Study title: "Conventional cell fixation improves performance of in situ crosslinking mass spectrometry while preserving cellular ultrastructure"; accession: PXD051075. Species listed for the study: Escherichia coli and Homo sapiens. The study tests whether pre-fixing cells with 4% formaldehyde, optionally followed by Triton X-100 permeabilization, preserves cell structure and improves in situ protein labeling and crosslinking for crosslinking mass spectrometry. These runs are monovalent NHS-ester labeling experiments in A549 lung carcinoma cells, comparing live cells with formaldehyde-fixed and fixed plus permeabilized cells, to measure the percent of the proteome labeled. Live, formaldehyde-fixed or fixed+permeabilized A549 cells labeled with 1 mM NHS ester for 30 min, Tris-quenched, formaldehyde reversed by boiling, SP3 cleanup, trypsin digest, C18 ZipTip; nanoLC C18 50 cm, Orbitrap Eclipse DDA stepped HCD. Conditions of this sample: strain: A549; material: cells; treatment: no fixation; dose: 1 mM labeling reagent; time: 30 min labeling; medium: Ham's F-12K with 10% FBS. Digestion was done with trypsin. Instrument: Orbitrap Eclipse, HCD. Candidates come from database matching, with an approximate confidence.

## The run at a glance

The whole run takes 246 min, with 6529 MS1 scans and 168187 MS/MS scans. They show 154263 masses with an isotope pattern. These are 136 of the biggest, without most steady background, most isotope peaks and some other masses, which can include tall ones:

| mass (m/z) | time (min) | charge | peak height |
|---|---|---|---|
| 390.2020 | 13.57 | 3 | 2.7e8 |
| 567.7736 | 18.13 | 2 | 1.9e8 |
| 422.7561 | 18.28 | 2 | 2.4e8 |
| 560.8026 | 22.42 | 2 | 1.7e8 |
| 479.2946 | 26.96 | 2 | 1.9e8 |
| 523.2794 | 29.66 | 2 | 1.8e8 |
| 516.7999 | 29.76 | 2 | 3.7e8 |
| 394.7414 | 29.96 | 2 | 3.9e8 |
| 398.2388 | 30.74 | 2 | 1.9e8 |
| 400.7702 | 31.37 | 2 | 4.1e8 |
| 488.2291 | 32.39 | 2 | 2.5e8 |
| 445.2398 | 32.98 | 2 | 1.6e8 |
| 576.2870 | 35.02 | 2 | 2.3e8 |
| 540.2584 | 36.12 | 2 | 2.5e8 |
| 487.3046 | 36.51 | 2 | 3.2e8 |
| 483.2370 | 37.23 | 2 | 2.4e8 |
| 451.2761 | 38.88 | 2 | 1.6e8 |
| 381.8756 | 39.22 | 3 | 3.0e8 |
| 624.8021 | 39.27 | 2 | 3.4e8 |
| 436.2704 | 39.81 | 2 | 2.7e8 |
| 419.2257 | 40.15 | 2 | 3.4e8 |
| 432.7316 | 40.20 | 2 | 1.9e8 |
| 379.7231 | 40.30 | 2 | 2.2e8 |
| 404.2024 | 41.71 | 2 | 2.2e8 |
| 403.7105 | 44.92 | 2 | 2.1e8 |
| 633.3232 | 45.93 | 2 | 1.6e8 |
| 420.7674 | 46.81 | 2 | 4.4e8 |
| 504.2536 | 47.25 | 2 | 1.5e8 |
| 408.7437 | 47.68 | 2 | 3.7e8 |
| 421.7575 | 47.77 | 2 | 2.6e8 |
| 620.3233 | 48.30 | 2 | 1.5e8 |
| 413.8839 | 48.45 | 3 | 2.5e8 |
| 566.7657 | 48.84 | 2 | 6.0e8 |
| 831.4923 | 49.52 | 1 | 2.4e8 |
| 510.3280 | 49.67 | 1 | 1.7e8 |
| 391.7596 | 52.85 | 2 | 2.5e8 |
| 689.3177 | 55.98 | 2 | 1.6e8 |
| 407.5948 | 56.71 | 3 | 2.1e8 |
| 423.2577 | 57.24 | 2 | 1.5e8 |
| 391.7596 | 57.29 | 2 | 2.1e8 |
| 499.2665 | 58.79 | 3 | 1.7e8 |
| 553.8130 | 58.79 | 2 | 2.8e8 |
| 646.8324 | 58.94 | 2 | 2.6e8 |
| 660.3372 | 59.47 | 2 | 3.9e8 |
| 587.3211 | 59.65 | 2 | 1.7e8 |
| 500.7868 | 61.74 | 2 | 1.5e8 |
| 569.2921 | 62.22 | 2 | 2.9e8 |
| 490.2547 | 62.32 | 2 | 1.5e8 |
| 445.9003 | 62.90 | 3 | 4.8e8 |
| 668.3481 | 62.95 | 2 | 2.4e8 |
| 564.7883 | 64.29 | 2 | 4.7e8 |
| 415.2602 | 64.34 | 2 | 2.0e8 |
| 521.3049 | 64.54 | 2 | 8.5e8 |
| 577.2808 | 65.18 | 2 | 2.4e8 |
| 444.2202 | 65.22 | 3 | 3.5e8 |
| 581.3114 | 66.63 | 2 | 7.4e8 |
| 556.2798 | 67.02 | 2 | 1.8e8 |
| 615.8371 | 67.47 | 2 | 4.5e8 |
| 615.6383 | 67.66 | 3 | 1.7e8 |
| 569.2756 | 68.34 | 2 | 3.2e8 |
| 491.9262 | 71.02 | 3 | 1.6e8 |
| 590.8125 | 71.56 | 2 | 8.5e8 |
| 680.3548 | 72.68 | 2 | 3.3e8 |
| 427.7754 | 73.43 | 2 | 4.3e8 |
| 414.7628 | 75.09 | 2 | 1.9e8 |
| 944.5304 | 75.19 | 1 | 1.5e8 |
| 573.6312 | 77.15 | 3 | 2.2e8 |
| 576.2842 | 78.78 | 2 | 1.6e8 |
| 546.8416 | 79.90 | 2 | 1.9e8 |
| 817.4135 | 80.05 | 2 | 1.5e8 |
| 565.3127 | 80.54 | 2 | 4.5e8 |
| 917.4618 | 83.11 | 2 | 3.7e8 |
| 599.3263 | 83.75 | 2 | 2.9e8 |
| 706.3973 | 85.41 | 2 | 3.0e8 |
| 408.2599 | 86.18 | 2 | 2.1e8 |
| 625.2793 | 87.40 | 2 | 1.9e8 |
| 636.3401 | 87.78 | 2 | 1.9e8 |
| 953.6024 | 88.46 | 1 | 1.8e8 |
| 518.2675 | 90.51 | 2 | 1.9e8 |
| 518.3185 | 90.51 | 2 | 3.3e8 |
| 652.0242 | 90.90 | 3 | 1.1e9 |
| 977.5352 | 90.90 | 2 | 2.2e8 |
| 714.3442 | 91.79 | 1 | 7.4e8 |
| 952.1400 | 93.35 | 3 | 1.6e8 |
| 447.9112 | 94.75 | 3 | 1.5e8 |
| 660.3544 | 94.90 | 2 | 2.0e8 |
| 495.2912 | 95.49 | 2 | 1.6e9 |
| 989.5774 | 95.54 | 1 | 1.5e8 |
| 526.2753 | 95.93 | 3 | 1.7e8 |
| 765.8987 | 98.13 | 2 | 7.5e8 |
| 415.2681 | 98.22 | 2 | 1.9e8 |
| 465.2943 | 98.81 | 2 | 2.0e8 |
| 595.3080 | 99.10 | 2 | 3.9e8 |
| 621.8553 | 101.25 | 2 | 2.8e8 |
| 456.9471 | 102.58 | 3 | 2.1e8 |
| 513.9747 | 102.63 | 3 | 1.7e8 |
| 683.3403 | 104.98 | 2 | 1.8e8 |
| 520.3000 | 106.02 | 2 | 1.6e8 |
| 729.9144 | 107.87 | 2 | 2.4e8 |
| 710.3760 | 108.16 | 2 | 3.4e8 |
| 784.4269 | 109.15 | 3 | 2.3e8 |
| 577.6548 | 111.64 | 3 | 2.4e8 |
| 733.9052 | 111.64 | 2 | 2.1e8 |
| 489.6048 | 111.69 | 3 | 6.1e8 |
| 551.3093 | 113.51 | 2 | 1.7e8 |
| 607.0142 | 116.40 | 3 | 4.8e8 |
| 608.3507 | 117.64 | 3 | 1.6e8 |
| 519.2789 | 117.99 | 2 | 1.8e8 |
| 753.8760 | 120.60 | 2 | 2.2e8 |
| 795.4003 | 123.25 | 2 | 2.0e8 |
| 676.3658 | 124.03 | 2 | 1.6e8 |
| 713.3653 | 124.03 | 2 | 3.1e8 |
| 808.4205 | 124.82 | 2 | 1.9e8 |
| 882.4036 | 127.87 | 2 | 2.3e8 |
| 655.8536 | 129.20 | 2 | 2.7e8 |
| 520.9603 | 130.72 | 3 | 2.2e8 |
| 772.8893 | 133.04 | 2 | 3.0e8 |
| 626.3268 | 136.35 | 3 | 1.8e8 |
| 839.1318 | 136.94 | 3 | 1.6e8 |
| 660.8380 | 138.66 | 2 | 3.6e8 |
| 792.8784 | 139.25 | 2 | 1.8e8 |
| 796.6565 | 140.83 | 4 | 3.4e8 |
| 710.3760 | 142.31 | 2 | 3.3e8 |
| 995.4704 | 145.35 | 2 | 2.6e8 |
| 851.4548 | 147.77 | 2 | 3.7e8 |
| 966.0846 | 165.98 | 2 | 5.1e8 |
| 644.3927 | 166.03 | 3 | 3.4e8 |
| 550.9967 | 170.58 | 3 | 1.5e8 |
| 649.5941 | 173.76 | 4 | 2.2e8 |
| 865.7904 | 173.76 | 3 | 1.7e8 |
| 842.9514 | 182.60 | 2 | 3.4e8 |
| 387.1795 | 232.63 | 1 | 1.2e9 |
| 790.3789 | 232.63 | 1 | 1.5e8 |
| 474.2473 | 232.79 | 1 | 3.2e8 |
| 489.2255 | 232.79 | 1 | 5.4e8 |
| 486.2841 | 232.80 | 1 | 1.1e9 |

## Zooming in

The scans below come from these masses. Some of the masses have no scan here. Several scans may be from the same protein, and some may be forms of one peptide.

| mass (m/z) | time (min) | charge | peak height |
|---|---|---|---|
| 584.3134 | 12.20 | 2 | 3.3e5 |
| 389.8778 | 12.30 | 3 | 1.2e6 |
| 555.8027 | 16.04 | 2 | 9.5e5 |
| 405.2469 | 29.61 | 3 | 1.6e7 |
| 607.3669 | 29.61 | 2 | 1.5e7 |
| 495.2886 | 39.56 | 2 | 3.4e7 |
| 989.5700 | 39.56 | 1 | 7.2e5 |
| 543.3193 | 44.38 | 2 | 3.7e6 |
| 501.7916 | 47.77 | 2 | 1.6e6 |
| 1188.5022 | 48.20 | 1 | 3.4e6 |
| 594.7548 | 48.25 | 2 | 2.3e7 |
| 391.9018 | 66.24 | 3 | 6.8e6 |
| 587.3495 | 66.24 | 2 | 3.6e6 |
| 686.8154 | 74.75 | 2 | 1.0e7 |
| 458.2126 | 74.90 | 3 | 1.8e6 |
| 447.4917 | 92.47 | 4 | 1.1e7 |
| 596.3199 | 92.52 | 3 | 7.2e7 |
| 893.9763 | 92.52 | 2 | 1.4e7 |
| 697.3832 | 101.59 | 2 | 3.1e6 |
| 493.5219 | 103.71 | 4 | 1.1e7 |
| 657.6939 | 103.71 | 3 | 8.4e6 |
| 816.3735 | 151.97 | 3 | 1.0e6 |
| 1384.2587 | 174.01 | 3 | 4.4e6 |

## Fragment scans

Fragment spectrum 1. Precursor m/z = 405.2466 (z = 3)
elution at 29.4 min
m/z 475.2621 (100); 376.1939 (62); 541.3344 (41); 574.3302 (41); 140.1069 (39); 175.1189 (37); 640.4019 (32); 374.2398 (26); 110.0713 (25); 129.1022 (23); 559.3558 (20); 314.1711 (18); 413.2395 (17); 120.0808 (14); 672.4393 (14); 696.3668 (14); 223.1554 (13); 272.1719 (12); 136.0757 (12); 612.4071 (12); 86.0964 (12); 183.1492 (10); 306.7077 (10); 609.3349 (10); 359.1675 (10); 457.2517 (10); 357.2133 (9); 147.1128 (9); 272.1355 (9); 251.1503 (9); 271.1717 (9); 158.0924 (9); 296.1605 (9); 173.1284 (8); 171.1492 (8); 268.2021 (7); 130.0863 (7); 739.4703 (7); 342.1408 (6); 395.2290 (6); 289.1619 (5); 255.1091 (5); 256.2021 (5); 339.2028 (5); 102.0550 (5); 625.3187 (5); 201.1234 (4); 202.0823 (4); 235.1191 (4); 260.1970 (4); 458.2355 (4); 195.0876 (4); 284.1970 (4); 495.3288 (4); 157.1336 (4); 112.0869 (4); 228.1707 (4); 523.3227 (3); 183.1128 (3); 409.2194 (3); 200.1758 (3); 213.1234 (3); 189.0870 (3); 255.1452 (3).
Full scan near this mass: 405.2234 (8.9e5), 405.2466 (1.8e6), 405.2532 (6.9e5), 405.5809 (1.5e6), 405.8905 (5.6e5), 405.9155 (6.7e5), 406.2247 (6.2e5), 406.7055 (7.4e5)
Peak labels:
y1	175.1189
y2	289.1619
y3	376.1939
y4	475.2621
y5	574.3302
b2	228.1707
b3	357.2133
b4	541.3344
b4^2	271.1717
b5	640.4019
b6	739.4703
y1-NH3	158.0924
y2-NH3	272.1355
y3-NH3	359.1675
y4-H2O	457.2517
y4-NH3	458.2355
b3-H2O	339.2028
b4-H2O	523.3227
a2	200.1758
a5	612.4071
int(SN)	202.0823
int(K(prop)V-CO)	256.2021
int(K(prop)V)	284.1970
int(EK(prop)-H2O)	296.1605
int(EK(prop))	314.1711
int(VEK(prop)-H2O)	395.2290
int(VEK(prop))	413.2395
imm E	102.0550
imm R-NH3	112.0869
ID: KVEK(prop)VVVSNR
Probability: 90%
Alternative assignments: none in contention

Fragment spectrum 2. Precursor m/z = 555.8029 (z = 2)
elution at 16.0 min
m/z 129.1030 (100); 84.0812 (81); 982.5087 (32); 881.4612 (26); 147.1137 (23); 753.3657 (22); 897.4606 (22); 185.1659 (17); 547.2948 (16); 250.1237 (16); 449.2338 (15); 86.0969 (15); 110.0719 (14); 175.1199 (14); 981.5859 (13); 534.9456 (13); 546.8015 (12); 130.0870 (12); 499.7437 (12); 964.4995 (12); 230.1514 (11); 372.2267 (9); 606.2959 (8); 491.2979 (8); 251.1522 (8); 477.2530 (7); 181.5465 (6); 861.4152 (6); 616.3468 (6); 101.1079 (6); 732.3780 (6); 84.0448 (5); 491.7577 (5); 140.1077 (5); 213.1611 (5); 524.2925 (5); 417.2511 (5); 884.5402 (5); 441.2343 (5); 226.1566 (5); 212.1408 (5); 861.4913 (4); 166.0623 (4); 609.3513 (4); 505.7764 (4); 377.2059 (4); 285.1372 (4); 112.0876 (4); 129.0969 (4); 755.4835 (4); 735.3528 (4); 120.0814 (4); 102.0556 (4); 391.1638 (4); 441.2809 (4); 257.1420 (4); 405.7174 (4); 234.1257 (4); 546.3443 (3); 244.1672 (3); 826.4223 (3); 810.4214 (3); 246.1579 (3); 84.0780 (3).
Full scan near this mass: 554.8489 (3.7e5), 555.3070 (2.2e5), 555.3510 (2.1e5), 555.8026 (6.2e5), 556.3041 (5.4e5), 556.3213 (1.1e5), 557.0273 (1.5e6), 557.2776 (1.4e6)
Peak labels:
y1	147.1137
y2	250.1237
y4	477.2530
y5	606.2959
y6	753.3657
y7	881.4612
y7^2	441.2343
y8	982.5087
y8^2	491.7577
b2	230.1514
b7	861.4913
b8	964.4995
y1-H2O	129.1030
y1-NH3	130.0870
y6-H2O	735.3528
b2-H2O	212.1408
b5-H2O	616.3468
a1	101.1079
parent-H2O^2	546.8015
parent-NH3^2	547.2948
int(FEN)	391.1638
imm E-H2O	84.0448
imm K-NH3	84.0812
imm L/I	86.0969
imm E	102.0556
imm F	120.0814
ID: KTKFENLCK
Probability: 99%
Alternative assignments: none in contention

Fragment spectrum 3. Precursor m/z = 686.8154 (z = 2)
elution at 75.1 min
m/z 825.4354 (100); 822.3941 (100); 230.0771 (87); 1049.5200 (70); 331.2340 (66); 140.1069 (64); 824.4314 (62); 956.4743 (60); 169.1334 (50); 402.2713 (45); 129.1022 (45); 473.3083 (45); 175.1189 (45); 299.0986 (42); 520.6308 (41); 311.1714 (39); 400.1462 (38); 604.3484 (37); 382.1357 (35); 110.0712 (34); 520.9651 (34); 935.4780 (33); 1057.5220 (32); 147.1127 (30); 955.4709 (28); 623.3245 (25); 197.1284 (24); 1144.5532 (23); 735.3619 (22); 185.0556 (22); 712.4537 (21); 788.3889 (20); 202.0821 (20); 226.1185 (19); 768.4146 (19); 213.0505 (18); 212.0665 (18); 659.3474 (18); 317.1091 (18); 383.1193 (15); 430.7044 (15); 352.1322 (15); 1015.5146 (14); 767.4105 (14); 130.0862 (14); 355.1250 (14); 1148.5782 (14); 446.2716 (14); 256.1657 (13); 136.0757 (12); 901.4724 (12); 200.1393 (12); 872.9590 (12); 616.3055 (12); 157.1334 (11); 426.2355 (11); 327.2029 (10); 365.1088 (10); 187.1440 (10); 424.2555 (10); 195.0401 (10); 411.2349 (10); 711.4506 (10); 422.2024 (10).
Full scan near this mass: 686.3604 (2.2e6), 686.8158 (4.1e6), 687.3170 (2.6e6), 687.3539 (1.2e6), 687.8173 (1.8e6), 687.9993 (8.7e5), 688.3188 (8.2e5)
Peak labels:
y1	147.1127
y2	331.2340
y3	402.2713
y4	473.3083
y5	604.3484
y6	767.4105
y7	824.4314
y8	955.4709
b2	230.0771
b3	317.1091
y1-H2O	129.1022
y1-NH3	130.0862
b2-H2O	212.0665
b2-NH3	213.0505
b3-H2O	299.0986
b4-H2O	400.1462
a2	202.0821
int(AAK(prop))	327.2029
int(MGY)	352.1322
imm Y	136.0757
ID: DNSTMGYMAAK(prop)K
Probability: 90%
Alternative assignments: none in contention

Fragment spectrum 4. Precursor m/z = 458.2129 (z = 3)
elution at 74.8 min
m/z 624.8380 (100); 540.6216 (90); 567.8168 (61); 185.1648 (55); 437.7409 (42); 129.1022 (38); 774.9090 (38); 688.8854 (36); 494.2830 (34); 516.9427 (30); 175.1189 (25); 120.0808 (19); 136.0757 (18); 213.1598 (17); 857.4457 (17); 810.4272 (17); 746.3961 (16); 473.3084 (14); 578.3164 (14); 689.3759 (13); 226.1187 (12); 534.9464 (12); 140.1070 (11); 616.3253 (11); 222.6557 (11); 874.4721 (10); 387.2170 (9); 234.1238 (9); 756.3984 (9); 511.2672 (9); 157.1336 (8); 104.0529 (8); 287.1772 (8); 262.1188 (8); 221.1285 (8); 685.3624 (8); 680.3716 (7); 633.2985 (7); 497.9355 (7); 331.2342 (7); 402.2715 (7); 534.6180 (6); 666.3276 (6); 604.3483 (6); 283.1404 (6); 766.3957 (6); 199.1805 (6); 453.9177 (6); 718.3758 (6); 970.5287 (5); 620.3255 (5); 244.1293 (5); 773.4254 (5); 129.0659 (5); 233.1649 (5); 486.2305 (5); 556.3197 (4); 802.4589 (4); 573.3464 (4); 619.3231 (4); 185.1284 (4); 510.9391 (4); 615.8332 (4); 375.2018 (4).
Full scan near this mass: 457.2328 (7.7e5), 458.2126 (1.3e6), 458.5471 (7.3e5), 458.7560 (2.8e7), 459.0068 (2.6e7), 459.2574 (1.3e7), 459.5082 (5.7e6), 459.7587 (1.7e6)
Peak labels:
y2	331.2342
y3	402.2715
y4	473.3084
y5	604.3483
y1-H2O	129.1022
imm M	104.0529
imm Y	136.0757
ID: DNSTMGYMAAK(prop)K
Probability: 30%
Alternative assignments: DNSTMGYMAAKK(prop), 10%

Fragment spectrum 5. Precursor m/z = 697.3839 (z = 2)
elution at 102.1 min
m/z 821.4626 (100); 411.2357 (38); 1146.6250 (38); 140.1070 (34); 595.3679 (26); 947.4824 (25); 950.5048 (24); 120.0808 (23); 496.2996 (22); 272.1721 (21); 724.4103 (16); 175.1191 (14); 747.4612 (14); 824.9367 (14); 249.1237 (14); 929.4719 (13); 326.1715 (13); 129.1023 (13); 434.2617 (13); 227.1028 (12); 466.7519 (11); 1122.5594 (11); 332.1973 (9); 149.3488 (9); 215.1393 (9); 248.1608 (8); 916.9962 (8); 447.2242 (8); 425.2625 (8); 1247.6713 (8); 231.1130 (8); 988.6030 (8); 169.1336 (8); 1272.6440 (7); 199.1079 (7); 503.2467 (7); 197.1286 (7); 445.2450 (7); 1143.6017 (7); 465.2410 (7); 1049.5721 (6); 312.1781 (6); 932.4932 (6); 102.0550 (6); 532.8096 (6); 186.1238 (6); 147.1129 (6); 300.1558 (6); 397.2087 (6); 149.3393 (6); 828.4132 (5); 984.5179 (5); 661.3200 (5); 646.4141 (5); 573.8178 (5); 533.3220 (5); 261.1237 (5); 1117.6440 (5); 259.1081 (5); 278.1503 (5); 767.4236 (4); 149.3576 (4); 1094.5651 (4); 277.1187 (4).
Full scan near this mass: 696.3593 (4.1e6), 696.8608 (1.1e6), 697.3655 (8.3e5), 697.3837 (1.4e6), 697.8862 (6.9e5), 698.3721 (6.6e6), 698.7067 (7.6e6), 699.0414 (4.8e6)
Peak labels:
y1	147.1129
y2	248.1608
y4	434.2617
y6	646.4141
y7	747.4612
y9	988.6030
y10	1117.6440
b2	277.1187
y1-H2O	129.1023
b2-H2O	259.1081
a1	102.0550
a2	249.1237
imm F	120.0808
ID: EFEGK(prop)TLVSVTK
Probability: 75%
Alternative assignments: none in contention

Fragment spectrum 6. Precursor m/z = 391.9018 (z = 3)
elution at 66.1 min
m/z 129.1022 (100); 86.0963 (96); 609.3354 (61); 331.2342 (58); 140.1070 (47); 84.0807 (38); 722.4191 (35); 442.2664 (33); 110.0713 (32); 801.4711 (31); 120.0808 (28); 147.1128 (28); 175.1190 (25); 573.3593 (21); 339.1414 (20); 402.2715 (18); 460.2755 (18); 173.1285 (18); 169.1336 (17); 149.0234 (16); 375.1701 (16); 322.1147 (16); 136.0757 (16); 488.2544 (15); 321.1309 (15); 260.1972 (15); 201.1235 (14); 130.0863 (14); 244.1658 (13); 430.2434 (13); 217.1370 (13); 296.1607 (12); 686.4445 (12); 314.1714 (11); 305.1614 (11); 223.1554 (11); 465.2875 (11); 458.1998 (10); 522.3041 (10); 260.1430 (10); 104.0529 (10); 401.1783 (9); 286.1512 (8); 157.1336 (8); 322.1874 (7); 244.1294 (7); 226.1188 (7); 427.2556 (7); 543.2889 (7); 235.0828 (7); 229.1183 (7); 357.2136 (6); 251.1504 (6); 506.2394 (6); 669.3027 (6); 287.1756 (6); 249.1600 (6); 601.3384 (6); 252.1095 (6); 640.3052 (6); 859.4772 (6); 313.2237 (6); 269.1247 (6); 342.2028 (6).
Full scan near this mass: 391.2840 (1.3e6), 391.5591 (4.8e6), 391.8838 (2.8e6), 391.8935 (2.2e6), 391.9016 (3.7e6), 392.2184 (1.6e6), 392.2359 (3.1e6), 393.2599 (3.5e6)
Peak labels:
y1	147.1128
y2	331.2342
y3	460.2755
y4	573.3593
y5	686.4445
y6	801.4711
y7^2	465.2875
b4	488.2544
b5	601.3384
y1-H2O	129.1022
y1-NH3	130.0863
y2-H2O	313.2237
y3-H2O	442.2664
a2	217.1370
int(DIL)	342.2028
int(KDI)	357.2136
int(MKD)	375.1701
int(LEK(prop))	427.2556
imm K-NH3	84.0807
imm L/I	86.0963
imm M	104.0529
ID: IMKDILEK(prop)K
Probability: 90%
Alternative assignments: none in contention

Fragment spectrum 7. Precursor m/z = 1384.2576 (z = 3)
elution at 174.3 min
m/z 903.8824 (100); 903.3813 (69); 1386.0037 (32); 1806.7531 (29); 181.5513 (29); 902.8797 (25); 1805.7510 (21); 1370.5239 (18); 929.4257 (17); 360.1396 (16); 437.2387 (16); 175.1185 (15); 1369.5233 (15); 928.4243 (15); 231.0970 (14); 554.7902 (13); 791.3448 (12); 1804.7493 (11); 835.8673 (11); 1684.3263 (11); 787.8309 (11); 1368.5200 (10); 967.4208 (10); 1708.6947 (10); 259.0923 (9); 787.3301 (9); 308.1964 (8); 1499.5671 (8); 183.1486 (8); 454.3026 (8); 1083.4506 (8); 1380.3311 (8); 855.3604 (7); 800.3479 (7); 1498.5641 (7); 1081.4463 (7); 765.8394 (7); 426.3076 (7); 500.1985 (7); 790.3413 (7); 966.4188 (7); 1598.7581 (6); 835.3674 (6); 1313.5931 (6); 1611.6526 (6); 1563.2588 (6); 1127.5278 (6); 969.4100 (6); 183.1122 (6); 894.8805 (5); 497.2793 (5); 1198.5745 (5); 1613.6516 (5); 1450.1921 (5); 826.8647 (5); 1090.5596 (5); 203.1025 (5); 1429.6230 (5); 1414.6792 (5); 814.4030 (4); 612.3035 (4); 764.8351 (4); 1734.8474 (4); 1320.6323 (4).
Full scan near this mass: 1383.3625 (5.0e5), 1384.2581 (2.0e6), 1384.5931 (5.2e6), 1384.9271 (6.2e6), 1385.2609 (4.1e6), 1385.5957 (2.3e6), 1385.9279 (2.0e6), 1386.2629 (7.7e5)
Peak labels:
y8	966.4188
y9	1081.4463
y12	1368.5200
y16	1804.7493
y16^2	902.8797
b5	454.3026
b9	928.4243
a5	426.3076
b9 13C	929.4257
y12 13C	1369.5233
y12 13C2	1370.5239
y16 13C	1805.7510
y16 13C2	1806.7531
ID: LGLGIDEDDPTADDTSAAVTEEMPPLEGDDDTSRMEEVD
Probability: 60%
Alternative assignments: none in contention

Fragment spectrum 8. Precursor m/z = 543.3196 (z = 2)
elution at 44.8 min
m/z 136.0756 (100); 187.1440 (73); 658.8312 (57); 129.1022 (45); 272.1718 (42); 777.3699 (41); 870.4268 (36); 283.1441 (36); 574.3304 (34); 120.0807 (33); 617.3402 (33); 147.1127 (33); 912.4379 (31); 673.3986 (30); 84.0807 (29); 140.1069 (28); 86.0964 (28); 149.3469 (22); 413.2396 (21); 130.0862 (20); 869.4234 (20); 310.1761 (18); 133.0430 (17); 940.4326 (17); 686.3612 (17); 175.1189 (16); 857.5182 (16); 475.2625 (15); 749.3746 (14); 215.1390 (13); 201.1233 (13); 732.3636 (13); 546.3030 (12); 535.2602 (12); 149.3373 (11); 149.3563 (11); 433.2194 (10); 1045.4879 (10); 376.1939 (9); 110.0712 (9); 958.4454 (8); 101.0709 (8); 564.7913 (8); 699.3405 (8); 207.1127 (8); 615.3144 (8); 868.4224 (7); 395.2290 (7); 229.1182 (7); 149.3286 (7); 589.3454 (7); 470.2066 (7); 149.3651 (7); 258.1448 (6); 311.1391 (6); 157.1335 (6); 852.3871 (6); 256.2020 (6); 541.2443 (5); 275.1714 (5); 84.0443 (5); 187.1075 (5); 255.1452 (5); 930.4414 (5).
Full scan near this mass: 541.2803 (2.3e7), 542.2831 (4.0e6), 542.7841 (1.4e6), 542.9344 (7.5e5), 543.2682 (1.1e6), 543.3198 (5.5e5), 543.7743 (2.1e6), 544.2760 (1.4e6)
Peak labels:
y1	175.1189
y3	376.1939
y4	475.2625
y5	574.3304
y6	673.3986
y7	857.5182
b2	229.1182
b3	413.2396
b3-H2O	395.2290
a2	201.1233
imm E-H2O	84.0443
ID: VEK(prop)VVVSNR
Probability: 40%
Alternative assignments: none in contention

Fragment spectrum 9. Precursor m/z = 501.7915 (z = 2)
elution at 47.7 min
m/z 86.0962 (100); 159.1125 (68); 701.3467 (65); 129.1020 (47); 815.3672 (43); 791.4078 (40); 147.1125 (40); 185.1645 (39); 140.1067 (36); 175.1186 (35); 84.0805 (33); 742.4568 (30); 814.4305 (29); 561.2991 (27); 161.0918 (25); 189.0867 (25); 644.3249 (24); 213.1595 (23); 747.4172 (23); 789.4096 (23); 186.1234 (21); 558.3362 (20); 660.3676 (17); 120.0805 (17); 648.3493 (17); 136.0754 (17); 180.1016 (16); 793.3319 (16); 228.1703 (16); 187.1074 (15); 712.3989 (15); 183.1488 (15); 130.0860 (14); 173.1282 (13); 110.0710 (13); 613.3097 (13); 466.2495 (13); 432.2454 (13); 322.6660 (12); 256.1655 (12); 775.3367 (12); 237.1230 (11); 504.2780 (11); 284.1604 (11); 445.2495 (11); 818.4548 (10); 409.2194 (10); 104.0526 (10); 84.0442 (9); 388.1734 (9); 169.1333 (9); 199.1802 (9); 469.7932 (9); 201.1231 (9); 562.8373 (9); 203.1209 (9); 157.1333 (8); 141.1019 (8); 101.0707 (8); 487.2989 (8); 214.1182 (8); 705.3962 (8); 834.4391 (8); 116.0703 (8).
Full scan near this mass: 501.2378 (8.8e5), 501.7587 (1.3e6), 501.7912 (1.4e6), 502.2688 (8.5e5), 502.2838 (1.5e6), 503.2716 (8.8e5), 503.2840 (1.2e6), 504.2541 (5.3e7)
Peak labels:
y1	175.1186
y4	487.2989
y5	558.3362
y6	742.4568
b3	445.2495
parent-CH4SO^2	469.7932
imm Q-NH3	84.0442
imm L/I	86.0962
imm Q	101.0707
imm M	104.0526
ID: IM(ox)K(prop)AQALR
Probability: 50%
Alternative assignments: none in contention

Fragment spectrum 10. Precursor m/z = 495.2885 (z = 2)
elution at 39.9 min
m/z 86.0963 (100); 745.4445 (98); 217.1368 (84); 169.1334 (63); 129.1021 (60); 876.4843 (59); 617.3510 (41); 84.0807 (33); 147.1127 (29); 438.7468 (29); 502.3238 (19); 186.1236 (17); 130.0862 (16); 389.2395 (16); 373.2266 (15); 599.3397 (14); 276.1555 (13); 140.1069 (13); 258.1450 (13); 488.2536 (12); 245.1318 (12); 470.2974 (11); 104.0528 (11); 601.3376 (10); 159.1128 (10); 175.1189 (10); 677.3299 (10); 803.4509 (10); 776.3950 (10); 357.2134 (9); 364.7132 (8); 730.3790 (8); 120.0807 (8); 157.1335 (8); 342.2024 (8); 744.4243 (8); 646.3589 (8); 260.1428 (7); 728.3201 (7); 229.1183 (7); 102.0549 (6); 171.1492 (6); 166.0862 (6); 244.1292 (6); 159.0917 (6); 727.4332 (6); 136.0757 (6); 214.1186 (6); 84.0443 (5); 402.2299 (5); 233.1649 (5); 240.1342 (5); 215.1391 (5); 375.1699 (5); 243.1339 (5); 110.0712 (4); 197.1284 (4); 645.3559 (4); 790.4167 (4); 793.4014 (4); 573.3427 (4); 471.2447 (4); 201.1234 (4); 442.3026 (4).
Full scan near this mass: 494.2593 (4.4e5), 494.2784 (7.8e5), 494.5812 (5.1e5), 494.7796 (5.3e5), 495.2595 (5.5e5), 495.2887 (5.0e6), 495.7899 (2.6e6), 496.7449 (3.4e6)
Against scan 6, this peptide measures about 184.12 Da lighter. Recurring here: scan 6's b4, b5 and y1. Moved by the same mass: that scan's y3 to 276.1555 (y2 here), y4 to 389.2395 (y3 here), y5 to 502.3238 (y4 here), y6 to 617.3510 (y5 here).
Peak labels:
y1	147.1127
y2	276.1555
y3	389.2395
y4	502.3238
y5	617.3510
y6	745.4445
y7	876.4843
y7^2	438.7468
b2	245.1318
b3	373.2266
b4	488.2536
b5	601.3376
y1-H2O	129.1021
y1-NH3	130.0862
y2-H2O	258.1450
y5-H2O	599.3397
y6-H2O	727.4332
y6-NH3^2	364.7132
a2	217.1368
a5	573.3427
int(DI-CO)	201.1234
int(LE-CO)	215.1391
int(DI)	229.1183
int(LE)	243.1339
int(KD)	244.1292
int(MK)	260.1428
int(DIL)	342.2024
int(KDI)	357.2134
int(MKD)	375.1699
int(KDIL)	470.2974
int(DILE)	471.2447
imm E-H2O	84.0443
imm K-NH3	84.0807
imm L/I	86.0963
imm E	102.0549
imm M	104.0528
ID: IMKDILEK
Probability: 99%
Alternative assignments: none in contention

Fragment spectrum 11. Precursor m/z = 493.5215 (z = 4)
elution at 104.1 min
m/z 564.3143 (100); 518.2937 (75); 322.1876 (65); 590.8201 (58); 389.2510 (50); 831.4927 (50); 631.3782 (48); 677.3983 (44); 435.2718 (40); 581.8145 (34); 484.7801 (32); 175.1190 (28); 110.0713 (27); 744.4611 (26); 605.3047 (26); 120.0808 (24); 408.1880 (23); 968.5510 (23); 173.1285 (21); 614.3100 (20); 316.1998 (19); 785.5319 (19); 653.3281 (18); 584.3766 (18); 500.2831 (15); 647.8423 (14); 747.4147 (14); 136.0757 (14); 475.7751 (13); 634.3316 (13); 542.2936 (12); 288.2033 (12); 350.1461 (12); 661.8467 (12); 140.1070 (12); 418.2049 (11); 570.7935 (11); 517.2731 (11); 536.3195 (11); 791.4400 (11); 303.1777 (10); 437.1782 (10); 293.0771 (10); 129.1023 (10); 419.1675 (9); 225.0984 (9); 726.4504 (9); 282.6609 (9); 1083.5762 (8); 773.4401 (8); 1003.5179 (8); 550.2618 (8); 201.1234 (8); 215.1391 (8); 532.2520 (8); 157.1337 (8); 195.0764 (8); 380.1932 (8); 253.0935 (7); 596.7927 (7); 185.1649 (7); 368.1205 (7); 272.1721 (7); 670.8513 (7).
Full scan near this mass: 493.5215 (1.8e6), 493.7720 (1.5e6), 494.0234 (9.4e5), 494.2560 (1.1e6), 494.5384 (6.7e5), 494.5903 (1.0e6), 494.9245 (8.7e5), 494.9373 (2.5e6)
Peak labels:
y1	175.1190
y2	288.2033
y3	389.2510
y4	518.2937
y5	631.3782
y6	744.4611
y7	831.4927
y8	968.5510
y8^2	484.7801
y9	1083.5762
y9^2	542.2936
y10^2	590.8201
y11^2	647.8423
b2	322.1876
b3	435.2718
b4	564.3143
b4^2	282.6609
b5	677.3983
b6	791.4400
b8	1003.5179
b9^2	570.7935
b10^2	614.3100
b11^2	670.8513
y4-H2O	500.2831
y6-H2O	726.4504
y8-H2O^2	475.7751
y10-H2O^2	581.8145
b10-H2O^2	605.3047
b11-H2O^2	661.8467
a1	157.1337
a4	536.3195
int(SI-CO)	173.1285
int(SI)	201.1234
int(TL)	215.1391
int(HS)	225.0984
int(DH)	253.0935
int(PDH)	350.1461
int(HLE)	380.1932
int(PDHS)	437.1782
int(PDHSI)	550.2618
imm H	110.0713
ID: K(prop)HLEINPDHSIIETLR
Probability: 85%
Alternative assignments: none in contention

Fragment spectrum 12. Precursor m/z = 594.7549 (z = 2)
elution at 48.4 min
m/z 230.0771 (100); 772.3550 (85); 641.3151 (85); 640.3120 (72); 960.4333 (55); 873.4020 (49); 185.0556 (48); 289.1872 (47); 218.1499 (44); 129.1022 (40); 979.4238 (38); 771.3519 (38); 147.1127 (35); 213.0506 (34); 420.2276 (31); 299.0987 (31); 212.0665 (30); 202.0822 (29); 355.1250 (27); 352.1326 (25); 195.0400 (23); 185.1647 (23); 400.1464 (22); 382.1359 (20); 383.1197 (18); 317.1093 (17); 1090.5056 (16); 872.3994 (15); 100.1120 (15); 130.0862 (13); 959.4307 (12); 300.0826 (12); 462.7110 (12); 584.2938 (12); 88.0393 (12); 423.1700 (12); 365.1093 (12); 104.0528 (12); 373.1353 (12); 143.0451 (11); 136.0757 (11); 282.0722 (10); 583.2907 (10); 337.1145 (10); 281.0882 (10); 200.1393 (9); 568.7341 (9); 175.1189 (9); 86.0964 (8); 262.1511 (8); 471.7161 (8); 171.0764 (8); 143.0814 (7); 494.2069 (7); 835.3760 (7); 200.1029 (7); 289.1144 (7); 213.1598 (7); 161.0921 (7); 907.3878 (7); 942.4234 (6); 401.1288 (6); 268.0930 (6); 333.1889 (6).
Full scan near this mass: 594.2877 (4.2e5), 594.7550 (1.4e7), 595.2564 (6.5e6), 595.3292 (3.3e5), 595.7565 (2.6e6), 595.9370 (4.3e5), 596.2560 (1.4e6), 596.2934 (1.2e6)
Relative to scan 3, the neutral mass is about 184.12 Da lighter. Shared peaks include that scan's b2, b3 and y1. Shifted by that mass: that scan's y3 to 218.1499 (y2 here), y4 to 289.1872 (y3 here), y5 to 420.2276 (y4 here), y6 to 583.2907 (y5 here), y7 to 640.3120 (y6 here).
Peak labels:
y1	147.1127
y2	218.1499
y3	289.1872
y4	420.2276
y5	583.2907
y6	640.3120
y7	771.3519
y8	872.3994
y9	959.4307
b2	230.0771
b3	317.1093
y1-H2O	129.1022
y1-NH3	130.0862
y2-H2O	200.1393
b2-H2O	212.0665
b2-NH3	213.0506
b3-H2O	299.0987
b3-NH3	300.0826
b4-H2O	400.1464
b4-NH3	401.1288
a1	88.0393
a2	202.0822
a3	289.1144
int(AA)	143.0814
int(MGY)	352.1326
int(GYMA)	423.1700
imm M	104.0528
imm Y	136.0757
ID: DNSTMGYMAAK
Probability: 99%
Alternative assignments: none in contention

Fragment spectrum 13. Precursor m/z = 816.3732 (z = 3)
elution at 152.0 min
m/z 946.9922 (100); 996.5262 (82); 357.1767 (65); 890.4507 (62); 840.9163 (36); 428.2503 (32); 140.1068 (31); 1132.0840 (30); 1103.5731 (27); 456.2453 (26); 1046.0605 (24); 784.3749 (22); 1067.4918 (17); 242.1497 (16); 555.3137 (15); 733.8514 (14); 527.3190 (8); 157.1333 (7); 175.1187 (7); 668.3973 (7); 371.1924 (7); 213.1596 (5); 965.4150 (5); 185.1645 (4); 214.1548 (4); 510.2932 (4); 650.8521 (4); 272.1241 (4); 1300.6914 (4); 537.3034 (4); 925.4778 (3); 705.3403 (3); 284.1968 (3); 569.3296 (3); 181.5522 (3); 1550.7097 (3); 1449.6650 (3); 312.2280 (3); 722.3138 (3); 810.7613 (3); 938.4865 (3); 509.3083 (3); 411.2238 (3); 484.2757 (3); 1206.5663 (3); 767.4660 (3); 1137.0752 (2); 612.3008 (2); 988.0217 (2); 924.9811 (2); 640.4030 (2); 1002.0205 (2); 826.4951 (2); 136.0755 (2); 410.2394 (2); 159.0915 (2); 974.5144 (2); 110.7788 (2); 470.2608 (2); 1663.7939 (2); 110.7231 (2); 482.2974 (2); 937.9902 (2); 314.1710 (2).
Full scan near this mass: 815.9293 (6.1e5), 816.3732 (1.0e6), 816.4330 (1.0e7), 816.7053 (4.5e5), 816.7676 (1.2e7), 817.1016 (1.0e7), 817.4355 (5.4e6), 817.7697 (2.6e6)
Peak labels: -
ID: no peptide assigned

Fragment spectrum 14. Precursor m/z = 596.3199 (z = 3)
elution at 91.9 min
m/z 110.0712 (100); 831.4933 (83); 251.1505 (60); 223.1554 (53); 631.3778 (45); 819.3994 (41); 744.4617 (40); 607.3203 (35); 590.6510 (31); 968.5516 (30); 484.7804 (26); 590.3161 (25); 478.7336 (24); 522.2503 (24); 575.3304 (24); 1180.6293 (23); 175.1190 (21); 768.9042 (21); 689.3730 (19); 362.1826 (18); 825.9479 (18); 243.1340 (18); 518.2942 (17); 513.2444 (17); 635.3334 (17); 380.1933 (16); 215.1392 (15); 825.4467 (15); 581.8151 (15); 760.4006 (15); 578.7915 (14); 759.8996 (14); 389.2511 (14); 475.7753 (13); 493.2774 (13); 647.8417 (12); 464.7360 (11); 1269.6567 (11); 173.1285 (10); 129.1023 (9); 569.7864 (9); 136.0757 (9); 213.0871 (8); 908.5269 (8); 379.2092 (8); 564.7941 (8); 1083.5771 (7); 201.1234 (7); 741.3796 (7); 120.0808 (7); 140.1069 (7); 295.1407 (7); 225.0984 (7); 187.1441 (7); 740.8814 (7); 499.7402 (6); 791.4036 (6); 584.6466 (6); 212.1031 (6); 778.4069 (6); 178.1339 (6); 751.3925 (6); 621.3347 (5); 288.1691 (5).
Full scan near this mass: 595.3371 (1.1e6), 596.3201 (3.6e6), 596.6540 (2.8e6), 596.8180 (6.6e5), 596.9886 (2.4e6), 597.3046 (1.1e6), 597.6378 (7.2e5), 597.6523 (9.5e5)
Against scan 11, this peptide measures about 184.12 Da lighter. Shared peaks include that scan's y4, y5, y6, y7, y8, y8^2, y9 and y11^2. Shifted by that mass: scan 11's b3 to 251.1505 (b2 here), b4 to 380.1933 (b3 here), b5 to 493.2774 (b4 here), b6 to 607.3203 (b5 here), b8 to 819.3994 (b7 here).
Peak labels:
y1	175.1190
y3	389.2511
y4	518.2942
y5	631.3778
y6	744.4617
y7	831.4933
y8	968.5516
y8^2	484.7804
y9	1083.5771
y10	1180.6293
y11^2	647.8417
y13^2	768.9042
y14^2	825.4467
b2	251.1505
b3	380.1933
b4	493.2774
b5	607.3203
b7	819.3994
b8^2	478.7336
b9^2	522.2503
b10^2	578.7915
b11	1269.6567
b11^2	635.3334
y8-H2O^2	475.7753
y10-H2O^2	581.8151
y13-H2O^2	759.8996
b3-H2O	362.1826
b9-H2O^2	513.2444
b10-H2O^2	569.7864
b13-H2O^2	741.3796
a2	223.1554
a7	791.4036
parent-H2O^3	590.3161
int(SI-CO)	173.1285
int(TL-CO)	187.1441
int(SI)	201.1234
int(NP)	212.1031
int(PD)	213.0871
int(TL)	215.1392
int(HS)	225.0984
int(LE)	243.1340
imm H	110.0712
parent-H2O^3 13C	590.6510
y13-H2O^2 13C	760.4006
y14^2 13C	825.9479
ID: HLEINPDHSIIETLR
Probability: 99%
Alternative assignments: none in contention

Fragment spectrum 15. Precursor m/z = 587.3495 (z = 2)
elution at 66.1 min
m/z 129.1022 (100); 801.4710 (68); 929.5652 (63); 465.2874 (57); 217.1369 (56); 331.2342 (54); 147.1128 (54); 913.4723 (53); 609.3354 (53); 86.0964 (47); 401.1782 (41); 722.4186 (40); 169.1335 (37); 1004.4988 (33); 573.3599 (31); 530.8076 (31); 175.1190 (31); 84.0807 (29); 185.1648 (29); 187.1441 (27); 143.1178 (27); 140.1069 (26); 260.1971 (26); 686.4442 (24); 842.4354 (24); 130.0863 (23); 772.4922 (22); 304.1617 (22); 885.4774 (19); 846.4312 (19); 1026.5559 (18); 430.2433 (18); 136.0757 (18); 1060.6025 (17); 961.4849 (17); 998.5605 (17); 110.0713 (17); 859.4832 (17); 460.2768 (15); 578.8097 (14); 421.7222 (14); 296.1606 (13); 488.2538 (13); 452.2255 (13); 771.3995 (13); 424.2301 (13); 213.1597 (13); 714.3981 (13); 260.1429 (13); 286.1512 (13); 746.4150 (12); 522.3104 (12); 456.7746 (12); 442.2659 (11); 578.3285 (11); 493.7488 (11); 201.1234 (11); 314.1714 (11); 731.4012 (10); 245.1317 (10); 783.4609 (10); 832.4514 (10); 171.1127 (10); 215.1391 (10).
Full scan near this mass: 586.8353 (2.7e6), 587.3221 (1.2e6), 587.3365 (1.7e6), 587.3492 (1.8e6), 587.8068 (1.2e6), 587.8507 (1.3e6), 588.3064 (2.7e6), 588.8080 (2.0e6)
The same neutral mass as scan 6, in a different charge state and at about the same time. Recurring here: that scan's b4, y1, y2, y3, y4, y5, y6 and y7^2.
Peak labels:
y1	147.1128
y2	331.2342
y3	460.2768
y4	573.3599
y5	686.4442
y6	801.4710
y7	929.5652
y7^2	465.2874
y8	1060.6025
y8^2	530.8076
b2	245.1317
b4	488.2538
y1-H2O	129.1022
y1-NH3	130.0863
y3-H2O	442.2659
y6-H2O	783.4609
y7-NH3^2	456.7746
a2	217.1369
imm K-NH3	84.0807
imm L/I	86.0964
ID: IMKDILEK(prop)K
Probability: 90%
Alternative assignments: none in contention

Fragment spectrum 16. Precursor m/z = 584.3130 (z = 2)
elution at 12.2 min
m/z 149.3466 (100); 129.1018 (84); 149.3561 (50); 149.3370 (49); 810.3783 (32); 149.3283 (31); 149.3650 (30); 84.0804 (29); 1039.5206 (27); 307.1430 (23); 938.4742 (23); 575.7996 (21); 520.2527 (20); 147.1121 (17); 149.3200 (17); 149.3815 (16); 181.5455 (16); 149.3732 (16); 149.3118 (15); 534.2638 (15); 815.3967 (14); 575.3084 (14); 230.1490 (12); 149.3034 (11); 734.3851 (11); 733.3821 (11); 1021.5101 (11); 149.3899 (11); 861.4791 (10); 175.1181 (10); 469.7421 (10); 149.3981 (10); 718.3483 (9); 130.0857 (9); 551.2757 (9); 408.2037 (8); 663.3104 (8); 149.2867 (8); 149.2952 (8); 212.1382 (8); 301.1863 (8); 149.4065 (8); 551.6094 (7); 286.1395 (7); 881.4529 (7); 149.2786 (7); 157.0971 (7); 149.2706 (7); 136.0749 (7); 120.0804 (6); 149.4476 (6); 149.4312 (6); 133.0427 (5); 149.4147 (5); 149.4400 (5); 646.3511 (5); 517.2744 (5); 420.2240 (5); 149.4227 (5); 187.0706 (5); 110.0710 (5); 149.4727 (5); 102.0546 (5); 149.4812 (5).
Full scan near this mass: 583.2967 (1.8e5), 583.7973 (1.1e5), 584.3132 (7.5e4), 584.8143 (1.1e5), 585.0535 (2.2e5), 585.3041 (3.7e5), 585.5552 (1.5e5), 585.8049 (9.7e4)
Against scan 2, the neutral mass is about 57.02 Da heavier. Recurring here: that scan's b2, b7 and y1. Moved by the same mass: scan 2's b8 to 1021.5101, y2 to 307.1430, y4 to 534.2638, y5 to 663.3104, y6 to 810.3783.
Peak labels:
y1	147.1121
y2	307.1430
y3	420.2240
y4	534.2638
y5	663.3104
y6	810.3783
y7	938.4742
y7^2	469.7421
y8	1039.5206
b2	230.1490
b7	861.4791
b8	1021.5101
y1-H2O	129.1018
y1-NH3	130.0857
b2-H2O	212.1382
parent-H2O^2	575.3084
parent-NH3^2	575.7996
imm K-NH3	84.0804
imm E	102.0546
imm F	120.0804
imm C(cam)	133.0427
ID: KTKFENLC(cam)K
Probability: 99%
Alternative assignments: none in contention

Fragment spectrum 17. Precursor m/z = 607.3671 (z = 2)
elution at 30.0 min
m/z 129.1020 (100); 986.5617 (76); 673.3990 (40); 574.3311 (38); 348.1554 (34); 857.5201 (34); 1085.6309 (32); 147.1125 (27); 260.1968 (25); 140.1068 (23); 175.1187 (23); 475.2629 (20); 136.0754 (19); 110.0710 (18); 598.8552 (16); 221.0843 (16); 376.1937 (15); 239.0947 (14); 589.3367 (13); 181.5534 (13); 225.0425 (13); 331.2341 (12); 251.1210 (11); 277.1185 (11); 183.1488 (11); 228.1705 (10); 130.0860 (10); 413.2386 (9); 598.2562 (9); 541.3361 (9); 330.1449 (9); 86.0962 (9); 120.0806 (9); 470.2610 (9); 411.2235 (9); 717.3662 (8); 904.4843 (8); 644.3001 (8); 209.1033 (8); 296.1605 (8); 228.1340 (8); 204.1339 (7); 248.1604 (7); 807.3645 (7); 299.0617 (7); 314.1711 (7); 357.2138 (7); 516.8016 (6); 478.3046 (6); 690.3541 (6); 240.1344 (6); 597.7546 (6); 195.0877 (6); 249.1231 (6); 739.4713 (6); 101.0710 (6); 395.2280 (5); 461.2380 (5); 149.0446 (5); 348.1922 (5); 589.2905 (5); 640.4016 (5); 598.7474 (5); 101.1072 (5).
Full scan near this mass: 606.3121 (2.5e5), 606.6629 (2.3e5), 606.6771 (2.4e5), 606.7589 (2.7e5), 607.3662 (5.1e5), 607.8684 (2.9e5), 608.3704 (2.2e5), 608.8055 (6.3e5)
Same neutral mass as scan 1, in a different charge state. The peaks in common include that scan's b3, b4, b5, b6, y1, y3, y4 and y5.
Peak labels:
y1	175.1187
y3	376.1937
y4	475.2629
y5	574.3311
y6	673.3990
y7	857.5201
y8	986.5617
y9	1085.6309
b2	228.1705
b3	357.2138
b4	541.3361
b5	640.4016
b6	739.4713
a1	101.1072
parent-NH3^2	598.8552
int(VEK(prop)-H2O)	395.2280
int(VEK(prop))	413.2386
ID: KVEK(prop)VVVSNR
Probability: 90%
Alternative assignments: none in contention

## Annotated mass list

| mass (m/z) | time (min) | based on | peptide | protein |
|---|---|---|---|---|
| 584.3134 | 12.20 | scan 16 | KTKFENLC(cam)K | HSP90AA1 (or a close relative) |
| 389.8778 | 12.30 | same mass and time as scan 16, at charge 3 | KTKFENLC(cam)K | HSP90AA1 (or a close relative) |
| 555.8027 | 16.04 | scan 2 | KTKFENLCK | HSP90AA1 (or a close relative) |
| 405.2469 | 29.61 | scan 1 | KVEK(prop)VVVSNR | HSP90AA1 |
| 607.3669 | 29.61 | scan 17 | KVEK(prop)VVVSNR | HSP90AA1 |
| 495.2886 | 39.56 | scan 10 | IMKDILEK | HSP90AA1 |
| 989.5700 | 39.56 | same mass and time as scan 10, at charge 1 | IMKDILEK | HSP90AA1 |
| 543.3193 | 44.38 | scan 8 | VEK(prop)VVVSNR (only a guess) | HSP90AA1, if the peptide is right |
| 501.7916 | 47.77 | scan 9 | IM(ox)K(prop)AQALR (uncertain) | HSP90AA1 (or a close relative), if the peptide is right |
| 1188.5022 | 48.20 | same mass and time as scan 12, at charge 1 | DNSTMGYMAAK | HSP90AA1 |
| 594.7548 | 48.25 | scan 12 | DNSTMGYMAAK | HSP90AA1 |
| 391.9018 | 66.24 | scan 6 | IMKDILEK(prop)K | HSP90AA1 |
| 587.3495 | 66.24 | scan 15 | IMKDILEK(prop)K | HSP90AA1 |
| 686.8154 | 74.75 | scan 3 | DNSTMGYMAAK(prop)K | HSP90AA1 |
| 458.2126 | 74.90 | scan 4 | DNSTMGYMAAK(prop)K (only a guess) | HSP90AA1, if the peptide is right |
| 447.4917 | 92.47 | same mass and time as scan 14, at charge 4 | HLEINPDHSIIETLR | HSP90AA1 |
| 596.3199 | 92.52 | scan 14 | HLEINPDHSIIETLR | HSP90AA1 |
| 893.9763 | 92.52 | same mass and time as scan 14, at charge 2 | HLEINPDHSIIETLR | HSP90AA1 |
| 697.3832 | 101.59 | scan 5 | EFEGK(prop)TLVSVTK (uncertain) | HSP90AA1 (or a close relative), if the peptide is right |
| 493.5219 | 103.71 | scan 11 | K(prop)HLEINPDHSIIETLR | HSP90AA1 |
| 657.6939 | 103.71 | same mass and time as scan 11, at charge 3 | K(prop)HLEINPDHSIIETLR | HSP90AA1 |
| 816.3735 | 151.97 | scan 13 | unknown | - |
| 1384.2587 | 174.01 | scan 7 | LGLGIDEDDPTADDTSAAVTEEMPPLEGDDDTSRMEEVD (uncertain) | HSP90AA1, if the peptide is right |

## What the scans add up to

- Scans 1, 2, 3, 6, 10, 11, 12, 14, 15, 16 and 17: 8 peptides of Heat shock protein HSP 90-alpha (HSP90AA1, P07900). These scans cover residues 565-591 and 621-647 of its 732 residues. 1 of the peptides could also come from a close relative. Scans 4, 5, 7, 8 and 9 may belong here too.